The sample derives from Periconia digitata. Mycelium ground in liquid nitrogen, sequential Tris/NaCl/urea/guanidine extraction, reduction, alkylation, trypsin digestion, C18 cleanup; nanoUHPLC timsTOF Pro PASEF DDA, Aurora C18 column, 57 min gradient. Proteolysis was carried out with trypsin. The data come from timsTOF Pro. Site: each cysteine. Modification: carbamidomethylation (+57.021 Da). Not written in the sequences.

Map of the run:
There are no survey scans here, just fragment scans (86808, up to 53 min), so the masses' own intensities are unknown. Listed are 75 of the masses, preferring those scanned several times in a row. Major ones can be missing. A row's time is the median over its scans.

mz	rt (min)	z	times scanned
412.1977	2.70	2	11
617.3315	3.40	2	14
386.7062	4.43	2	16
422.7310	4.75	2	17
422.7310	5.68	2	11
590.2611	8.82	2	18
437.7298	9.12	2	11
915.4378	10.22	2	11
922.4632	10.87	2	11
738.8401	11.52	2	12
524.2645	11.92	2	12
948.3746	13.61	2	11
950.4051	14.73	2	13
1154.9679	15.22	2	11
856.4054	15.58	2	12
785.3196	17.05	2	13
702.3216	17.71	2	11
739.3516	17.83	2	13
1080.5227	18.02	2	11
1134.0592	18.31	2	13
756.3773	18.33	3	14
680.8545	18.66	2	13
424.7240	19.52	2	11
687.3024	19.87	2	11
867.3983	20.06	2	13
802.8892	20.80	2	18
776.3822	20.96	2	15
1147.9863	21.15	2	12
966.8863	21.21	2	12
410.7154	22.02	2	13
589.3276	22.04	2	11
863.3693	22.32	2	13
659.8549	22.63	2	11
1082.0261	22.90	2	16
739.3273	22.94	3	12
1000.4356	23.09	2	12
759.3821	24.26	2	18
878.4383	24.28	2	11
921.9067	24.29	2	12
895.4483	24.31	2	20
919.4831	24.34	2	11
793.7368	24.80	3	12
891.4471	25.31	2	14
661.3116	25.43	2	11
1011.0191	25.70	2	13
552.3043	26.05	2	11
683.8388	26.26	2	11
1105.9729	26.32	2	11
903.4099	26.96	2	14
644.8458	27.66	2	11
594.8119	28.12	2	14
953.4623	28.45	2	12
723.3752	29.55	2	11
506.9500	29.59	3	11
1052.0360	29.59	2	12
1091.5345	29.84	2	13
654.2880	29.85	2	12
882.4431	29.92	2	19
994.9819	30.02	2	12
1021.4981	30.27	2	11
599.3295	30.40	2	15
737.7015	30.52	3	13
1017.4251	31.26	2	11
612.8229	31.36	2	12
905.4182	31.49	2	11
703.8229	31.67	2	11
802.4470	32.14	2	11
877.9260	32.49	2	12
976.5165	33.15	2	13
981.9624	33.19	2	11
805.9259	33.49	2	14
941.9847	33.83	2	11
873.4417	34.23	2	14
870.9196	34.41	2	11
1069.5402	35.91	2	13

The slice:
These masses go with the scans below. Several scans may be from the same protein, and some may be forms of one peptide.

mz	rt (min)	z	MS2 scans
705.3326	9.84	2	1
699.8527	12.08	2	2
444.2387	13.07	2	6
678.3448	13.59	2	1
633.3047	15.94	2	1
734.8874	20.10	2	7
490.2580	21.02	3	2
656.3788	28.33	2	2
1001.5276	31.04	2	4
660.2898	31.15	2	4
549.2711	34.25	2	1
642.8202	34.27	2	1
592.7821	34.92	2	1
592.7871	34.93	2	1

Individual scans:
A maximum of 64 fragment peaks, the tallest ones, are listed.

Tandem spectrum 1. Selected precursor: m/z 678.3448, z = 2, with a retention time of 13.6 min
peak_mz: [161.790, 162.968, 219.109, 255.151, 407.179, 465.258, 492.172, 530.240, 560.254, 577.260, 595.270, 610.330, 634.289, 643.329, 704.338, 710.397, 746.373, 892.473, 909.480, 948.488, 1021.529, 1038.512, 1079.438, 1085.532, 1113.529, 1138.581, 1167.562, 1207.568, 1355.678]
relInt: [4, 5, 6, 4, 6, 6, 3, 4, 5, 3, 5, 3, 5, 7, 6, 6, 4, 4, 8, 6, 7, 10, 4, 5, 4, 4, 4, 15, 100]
Leading candidate: AFVEAEVQHTPK [0.75]
Interpreted peaks: 610.330 y5, 909.480 y8, 1038.512 y9, 219.109 b2, 746.373 b7

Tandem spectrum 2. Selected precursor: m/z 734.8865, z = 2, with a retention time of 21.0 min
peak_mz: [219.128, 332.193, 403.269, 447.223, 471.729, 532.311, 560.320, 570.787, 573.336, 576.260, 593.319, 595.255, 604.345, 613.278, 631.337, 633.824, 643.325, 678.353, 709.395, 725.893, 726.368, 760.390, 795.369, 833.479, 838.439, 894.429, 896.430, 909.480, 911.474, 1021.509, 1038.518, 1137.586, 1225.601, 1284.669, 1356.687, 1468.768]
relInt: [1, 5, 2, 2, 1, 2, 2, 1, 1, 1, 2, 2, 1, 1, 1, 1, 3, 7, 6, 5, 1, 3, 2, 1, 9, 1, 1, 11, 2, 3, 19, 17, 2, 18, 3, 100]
Leading candidate: LAFVEAEVQHTPK [0.99]
Interpreted peaks: 709.395 y6, 838.439 y7, 909.480 y8, 1038.518 y9, 1137.586 y10, 1284.669 y11, 678.353 y12^2+, 332.193 b3, 631.337 b6, 760.390 b7, 1225.601 b11, 1021.509 y9-NH3, 633.824 y11-H2O^2+, 725.893 parent-H2O^2+, 726.368 parent-NH3^2+, 1468.768 parent, 447.223 AFVE internal

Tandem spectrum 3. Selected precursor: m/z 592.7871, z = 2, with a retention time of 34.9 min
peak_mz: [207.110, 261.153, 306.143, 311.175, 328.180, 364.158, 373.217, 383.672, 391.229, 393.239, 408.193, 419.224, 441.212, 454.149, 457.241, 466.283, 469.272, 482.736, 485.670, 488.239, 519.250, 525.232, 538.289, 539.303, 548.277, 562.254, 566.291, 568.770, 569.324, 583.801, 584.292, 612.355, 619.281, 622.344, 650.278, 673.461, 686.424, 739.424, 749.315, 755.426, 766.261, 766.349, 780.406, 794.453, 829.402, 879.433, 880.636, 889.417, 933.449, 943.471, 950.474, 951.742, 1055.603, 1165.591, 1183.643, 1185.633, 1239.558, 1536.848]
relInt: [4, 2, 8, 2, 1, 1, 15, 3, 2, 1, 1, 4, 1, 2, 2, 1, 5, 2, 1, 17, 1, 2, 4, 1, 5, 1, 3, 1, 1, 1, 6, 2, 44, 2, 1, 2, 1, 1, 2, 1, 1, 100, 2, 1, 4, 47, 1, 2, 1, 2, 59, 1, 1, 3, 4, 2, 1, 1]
Leading candidate: SFALFMDPTR [0.99]
Interpreted peaks: 373.217 y3, 488.239 y4, 619.281 y5, 766.349 y6, 383.672 y6^2+, 879.433 y7, 950.474 y8, 306.143 b3, 419.224 b4, 566.291 b5, 749.315 y6-NH3, 933.449 y8-NH3, 548.277 b5-H2O, 207.110 a2, 391.229 a4

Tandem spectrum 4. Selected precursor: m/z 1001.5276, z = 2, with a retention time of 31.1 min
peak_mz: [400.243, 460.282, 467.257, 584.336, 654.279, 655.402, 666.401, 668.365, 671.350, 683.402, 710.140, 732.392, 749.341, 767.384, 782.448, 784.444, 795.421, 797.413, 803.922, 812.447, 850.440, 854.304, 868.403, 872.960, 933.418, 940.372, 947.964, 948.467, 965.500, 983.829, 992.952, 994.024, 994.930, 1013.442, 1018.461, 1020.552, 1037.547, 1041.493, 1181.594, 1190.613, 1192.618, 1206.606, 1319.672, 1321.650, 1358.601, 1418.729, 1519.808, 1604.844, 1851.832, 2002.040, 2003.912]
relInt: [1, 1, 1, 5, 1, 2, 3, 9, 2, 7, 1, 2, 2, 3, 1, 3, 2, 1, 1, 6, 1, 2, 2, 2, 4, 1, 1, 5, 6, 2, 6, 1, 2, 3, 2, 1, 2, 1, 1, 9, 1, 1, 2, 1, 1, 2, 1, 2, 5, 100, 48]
Leading candidate: none found

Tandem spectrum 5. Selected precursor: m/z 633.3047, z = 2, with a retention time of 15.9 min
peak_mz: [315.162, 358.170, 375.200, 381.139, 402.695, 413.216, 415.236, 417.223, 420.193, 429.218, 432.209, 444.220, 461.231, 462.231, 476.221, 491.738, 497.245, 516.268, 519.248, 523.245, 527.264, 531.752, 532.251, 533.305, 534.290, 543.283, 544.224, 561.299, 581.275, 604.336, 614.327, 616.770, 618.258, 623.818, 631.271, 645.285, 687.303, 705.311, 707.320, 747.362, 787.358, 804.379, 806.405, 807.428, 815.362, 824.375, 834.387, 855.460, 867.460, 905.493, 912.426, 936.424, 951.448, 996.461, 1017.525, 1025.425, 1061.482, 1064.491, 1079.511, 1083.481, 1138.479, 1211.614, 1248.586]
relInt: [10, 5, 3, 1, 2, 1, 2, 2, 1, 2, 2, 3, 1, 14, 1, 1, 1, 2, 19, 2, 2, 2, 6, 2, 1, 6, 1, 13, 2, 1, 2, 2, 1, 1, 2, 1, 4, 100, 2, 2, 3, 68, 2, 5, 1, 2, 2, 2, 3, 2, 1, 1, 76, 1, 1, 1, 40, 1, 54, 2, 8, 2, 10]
Leading candidate: SVQFVADSEQR [0.99]
Interpreted peaks: 519.248 y4, 705.311 y6, 804.379 y7, 402.695 y7^2+, 951.448 y8, 1079.511 y9, 315.162 b3, 462.231 b4, 561.299 b5, 747.362 b7, 834.387 b8, 687.303 y6-H2O, 787.358 y7-NH3, 581.275 y10-NH3^2+, 444.220 b4-H2O, 543.283 b5-H2O, 614.327 b6-H2O, 533.305 a5, 375.200 VQF internal

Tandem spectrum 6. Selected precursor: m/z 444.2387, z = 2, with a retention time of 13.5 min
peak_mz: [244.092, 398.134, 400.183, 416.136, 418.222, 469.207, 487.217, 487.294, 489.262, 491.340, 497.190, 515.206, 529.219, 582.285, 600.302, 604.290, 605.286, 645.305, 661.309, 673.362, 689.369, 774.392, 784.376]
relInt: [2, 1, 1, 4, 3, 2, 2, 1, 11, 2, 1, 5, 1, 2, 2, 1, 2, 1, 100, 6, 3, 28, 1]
Leading candidate: LIGDAGDVK [0.99]
Interpreted peaks: 418.222 y4, 489.262 y5, 604.290 y6, 661.309 y7, 774.392 y8, 244.092 GDA internal

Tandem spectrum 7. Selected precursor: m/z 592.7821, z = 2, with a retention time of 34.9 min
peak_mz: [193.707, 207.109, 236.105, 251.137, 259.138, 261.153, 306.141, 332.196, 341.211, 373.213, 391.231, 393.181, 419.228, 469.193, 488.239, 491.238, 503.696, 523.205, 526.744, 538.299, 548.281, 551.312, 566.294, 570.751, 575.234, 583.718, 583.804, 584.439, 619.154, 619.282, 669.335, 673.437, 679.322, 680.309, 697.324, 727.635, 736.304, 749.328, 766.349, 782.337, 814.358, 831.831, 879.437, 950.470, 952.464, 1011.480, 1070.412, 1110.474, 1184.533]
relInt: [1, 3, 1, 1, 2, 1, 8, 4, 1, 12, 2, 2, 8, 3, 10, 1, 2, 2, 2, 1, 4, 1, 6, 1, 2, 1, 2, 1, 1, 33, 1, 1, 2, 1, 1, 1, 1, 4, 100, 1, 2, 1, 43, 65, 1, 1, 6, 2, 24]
Same precursor as scan 3 and at about the same time. Shared peaks include that scan's b4, b5, y3, y4, y5, y6, y7 and y8.
Leading candidate: SFALFMDPTR [0.99]
Interpreted peaks: 373.213 y3, 488.239 y4, 619.282 y5, 766.349 y6, 879.437 y7, 950.470 y8, 306.141 b3, 419.228 b4, 566.294 b5, 697.324 b6, 259.138 y2-NH3, 749.328 y6-NH3, 548.281 b5-H2O, 679.322 b6-H2O, 207.109 a2, 391.231 a4, 538.299 a5, 669.335 a6, 332.196 FAL internal

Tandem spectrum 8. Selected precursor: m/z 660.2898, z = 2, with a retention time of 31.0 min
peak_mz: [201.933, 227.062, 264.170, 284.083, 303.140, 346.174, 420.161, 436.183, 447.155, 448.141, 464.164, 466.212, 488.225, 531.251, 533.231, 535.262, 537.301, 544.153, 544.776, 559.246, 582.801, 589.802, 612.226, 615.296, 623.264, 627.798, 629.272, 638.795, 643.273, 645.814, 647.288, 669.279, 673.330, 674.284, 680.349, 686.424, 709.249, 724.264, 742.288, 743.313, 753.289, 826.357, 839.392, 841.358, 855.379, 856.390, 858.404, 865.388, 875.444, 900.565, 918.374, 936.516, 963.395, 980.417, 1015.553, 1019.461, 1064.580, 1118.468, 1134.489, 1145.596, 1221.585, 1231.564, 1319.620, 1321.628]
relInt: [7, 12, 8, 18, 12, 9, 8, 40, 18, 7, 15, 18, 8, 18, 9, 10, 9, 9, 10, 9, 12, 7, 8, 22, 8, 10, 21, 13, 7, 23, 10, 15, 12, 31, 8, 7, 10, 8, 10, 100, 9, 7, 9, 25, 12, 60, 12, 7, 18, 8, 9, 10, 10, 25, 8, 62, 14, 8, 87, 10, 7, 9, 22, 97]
Leading candidate: GQDYINYYFH [0.99]
Interpreted peaks: 466.212 y3, 629.272 y4, 743.313 y5, 856.390 y6, 1019.461 y7, 1134.489 y8, 623.264 y9-NH3^2+, 447.155 b4-NH3, 559.246 b5-H2O, 674.284 b6-NH3

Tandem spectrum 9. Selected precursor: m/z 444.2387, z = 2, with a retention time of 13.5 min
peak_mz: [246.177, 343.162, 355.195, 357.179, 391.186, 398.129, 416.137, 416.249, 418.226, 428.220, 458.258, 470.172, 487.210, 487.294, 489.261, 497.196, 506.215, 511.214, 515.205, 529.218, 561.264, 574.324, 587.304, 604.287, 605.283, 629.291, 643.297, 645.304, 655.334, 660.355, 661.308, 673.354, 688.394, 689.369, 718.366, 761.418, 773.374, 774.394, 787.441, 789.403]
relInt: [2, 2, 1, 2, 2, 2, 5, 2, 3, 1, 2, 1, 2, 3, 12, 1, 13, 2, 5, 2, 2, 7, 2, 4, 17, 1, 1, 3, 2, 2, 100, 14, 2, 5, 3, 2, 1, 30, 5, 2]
Same precursor as scan 6 and at about the same time. The peaks in common include that scan's y4, y5, y6, y7 and y8.
Leading candidate: LIGDAGDVK [0.99]
Interpreted peaks: 246.177 y2, 418.226 y4, 489.261 y5, 604.287 y6, 661.308 y7, 774.394 y8, 643.297 y7-H2O

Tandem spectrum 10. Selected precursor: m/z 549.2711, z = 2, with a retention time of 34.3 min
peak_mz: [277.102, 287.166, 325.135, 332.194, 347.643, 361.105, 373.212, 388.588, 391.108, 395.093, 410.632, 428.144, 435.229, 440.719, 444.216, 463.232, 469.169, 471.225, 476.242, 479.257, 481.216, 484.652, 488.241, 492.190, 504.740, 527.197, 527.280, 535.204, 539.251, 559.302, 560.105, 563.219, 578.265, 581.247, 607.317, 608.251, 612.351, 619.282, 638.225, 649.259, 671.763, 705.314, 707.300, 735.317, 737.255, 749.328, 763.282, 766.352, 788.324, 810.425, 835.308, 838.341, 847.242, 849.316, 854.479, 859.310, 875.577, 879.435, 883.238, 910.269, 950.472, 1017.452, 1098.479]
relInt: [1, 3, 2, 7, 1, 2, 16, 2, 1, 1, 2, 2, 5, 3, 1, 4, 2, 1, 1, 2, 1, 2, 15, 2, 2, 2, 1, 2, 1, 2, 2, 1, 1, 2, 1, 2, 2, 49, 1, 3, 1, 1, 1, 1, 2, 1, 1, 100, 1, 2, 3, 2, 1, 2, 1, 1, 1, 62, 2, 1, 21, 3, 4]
Against scan 7, this peptide measures about 87.02 Da lighter. Recurring here: that scan's y3, y4, y5, y6, y7 and y8.
Leading candidate: FALFMDPTR [0.99]
Interpreted peaks: 373.212 y3, 488.241 y4, 619.282 y5, 766.352 y6, 879.435 y7, 950.472 y8, 332.194 b3, 479.257 b4, 471.225 y4-NH3, 749.328 y6-NH3, 463.232 ALFM internal

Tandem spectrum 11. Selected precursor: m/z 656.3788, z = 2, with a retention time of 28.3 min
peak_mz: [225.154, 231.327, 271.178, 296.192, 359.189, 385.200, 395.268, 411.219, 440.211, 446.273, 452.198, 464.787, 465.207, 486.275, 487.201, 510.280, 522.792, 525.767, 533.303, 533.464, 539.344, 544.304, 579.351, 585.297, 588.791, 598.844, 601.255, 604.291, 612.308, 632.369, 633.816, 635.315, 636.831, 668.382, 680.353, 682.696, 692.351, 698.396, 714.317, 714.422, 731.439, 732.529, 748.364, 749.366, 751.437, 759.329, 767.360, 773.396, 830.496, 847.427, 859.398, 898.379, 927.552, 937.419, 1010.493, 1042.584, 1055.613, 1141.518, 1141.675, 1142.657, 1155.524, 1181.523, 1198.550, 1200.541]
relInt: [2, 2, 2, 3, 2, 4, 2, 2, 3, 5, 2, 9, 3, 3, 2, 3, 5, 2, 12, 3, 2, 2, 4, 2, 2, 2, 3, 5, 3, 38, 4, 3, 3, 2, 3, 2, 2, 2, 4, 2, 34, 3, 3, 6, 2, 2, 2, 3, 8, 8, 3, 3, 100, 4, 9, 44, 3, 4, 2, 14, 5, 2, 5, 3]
Leading candidate: none found

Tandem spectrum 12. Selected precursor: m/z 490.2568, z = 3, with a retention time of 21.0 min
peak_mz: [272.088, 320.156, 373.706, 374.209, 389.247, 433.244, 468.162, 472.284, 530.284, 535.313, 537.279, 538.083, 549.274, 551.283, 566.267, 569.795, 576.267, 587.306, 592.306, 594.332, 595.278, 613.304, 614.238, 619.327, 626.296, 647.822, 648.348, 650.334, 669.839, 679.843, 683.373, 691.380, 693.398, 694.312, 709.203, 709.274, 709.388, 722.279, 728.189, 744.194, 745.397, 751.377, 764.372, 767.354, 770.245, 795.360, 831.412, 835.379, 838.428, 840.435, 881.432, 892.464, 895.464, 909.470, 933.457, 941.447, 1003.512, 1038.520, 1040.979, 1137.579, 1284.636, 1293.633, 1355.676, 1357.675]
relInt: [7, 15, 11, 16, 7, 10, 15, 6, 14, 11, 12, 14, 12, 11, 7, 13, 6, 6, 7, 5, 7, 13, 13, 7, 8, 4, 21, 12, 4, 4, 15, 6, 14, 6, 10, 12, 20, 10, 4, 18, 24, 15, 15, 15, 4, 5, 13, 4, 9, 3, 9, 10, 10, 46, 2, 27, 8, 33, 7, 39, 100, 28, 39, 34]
The same neutral mass as scan 2, in a different charge state and at about the same time. Recurring here: scan 2's y6, y7, y8 and y10.
Leading candidate: LAFVEAEVQHTPK [0.99]
Interpreted peaks: 709.388 y6, 838.428 y7, 909.470 y8, 1137.579 y10, 1284.636 y11, 1355.676 y12, 613.304 b11^2+, 592.306 y5-H2O, 691.380 y6-H2O

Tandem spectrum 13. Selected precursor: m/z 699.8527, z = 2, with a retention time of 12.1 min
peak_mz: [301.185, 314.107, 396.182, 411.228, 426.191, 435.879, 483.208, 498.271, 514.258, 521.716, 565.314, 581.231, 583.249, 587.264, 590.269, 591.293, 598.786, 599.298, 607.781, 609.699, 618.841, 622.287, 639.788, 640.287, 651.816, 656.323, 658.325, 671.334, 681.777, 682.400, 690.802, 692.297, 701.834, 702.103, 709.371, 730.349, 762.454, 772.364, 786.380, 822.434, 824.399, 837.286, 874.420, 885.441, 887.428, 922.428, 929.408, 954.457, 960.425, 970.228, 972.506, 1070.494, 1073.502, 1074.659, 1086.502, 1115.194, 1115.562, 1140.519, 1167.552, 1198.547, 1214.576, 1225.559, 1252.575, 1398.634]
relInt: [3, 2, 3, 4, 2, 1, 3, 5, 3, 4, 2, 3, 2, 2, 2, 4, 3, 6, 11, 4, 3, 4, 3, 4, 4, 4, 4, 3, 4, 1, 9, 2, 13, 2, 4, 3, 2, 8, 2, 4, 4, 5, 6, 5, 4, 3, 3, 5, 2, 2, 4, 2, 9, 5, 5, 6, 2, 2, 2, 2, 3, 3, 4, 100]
Leading candidate: ALQNSLDNNQGPK [0.65]
Interpreted peaks: 301.185 y3, 772.364 y7, 885.441 y8, 1086.502 y10, 1214.576 y11, 607.781 y11^2+, 514.258 b5, 1252.575 b12, 954.457 y9-H2O, 598.786 y11-H2O^2+

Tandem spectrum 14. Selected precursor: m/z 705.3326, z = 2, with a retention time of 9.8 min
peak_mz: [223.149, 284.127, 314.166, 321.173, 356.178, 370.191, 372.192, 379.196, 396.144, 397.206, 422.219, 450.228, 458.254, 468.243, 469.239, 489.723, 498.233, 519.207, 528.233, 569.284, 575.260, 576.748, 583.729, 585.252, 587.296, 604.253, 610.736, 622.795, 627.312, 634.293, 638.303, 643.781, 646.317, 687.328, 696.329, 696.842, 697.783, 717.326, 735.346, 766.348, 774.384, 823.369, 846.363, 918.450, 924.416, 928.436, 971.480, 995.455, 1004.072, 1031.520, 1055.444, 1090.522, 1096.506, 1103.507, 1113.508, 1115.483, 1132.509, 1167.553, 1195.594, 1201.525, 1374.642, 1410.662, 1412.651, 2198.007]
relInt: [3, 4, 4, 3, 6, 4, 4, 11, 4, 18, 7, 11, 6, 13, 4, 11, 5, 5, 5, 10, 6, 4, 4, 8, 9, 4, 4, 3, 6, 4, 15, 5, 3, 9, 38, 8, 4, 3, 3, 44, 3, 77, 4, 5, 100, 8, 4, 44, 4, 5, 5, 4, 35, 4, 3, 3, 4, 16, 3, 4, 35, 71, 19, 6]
Leading candidate: ELATATGGASETSSK [0.99]
Interpreted peaks: 321.173 y3, 422.219 y4, 766.348 y8, 823.369 y9, 924.416 y10, 995.455 y11, 498.233 y11^2+, 1096.506 y12, 314.166 b3, 587.296 b6, 489.723 y11-NH3^2+, 575.260 y13-H2O^2+, 397.206 b4-H2O, 468.243 b5-H2O, 569.284 b6-H2O, 696.329 parent-H2O^2+

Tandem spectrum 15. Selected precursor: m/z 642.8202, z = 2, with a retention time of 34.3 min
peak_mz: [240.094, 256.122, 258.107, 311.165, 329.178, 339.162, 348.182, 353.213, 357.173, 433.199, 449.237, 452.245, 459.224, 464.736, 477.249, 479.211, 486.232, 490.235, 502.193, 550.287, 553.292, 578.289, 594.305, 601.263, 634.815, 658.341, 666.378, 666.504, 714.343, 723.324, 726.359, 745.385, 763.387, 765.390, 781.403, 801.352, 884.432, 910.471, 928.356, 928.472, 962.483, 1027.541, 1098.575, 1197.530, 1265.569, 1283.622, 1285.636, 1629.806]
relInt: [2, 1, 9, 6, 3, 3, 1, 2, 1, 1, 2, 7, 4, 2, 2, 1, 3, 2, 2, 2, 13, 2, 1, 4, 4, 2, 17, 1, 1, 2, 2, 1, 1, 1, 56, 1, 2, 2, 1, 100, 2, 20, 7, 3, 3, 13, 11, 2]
Leading candidate: EGAVFDLTFTGK [0.99]
Interpreted peaks: 452.245 y4, 553.292 y5, 666.378 y6, 781.403 y7, 928.472 y8, 464.736 y8^2+, 1027.541 y9, 1098.575 y10, 258.107 b3, 357.173 b4, 763.387 y7-H2O, 910.471 y8-H2O, 240.094 b3-H2O, 339.162 b4-H2O, 486.232 b5-H2O, 601.263 b6-H2O, 714.343 b7-H2O, 329.178 a4

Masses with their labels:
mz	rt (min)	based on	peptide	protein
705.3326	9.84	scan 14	ELATATGGASETSSK	UBX domain-containing protein (A0A9W4UVY5)
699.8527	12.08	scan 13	ALQNSLDNNQGPK (uncertain)	UBX domain-containing protein (A0A9W4UVY5), if the peptide is right
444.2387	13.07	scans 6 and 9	LIGDAGDVK	RuvB-like helicase (A0A9W4UEV0)
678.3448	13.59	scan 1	AFVEAEVQHTPK (uncertain)	V-ATPase proteolipid subunit C-like domain-containing protein (A0A9W4XEQ4), if the peptide is right
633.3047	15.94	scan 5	SVQFVADSEQR	RuvB-like helicase (A0A9W4UEV0)
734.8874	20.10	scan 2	LAFVEAEVQHTPK	V-ATPase proteolipid subunit C-like domain-containing protein (A0A9W4XEQ4)
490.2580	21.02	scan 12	LAFVEAEVQHTPK	V-ATPase proteolipid subunit C-like domain-containing protein (A0A9W4XEQ4)
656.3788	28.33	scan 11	no label	-
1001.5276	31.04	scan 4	no label	-
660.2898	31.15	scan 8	GQDYINYYFH	UBX domain-containing protein (A0A9W4UVY5)
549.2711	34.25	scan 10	FALFMDPTR	RuvB-like helicase (A0A9W4UEV0)
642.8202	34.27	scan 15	EGAVFDLTFTGK	UBX domain-containing protein (A0A9W4UVY5)
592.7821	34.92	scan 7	SFALFMDPTR	RuvB-like helicase (A0A9W4UEV0)
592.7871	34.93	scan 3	SFALFMDPTR	RuvB-like helicase (A0A9W4UEV0)

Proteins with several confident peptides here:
- Scans 3, 5, 6, 7, 9 and 10: 4 peptides of RuvB-like helicase (PDIGIT_LOCUS6765, A0A9W4UEV0). These scans cover residues 427-456 of its 469 residues.
- Scans 8, 14 and 15: 3 peptides of UBX domain-containing protein (PDIGIT_LOCUS14902, A0A9W4UVY5). These scans cover residues 195-209, 288-297 and 485-496 of its 523 residues. Scan 13 may belong here too.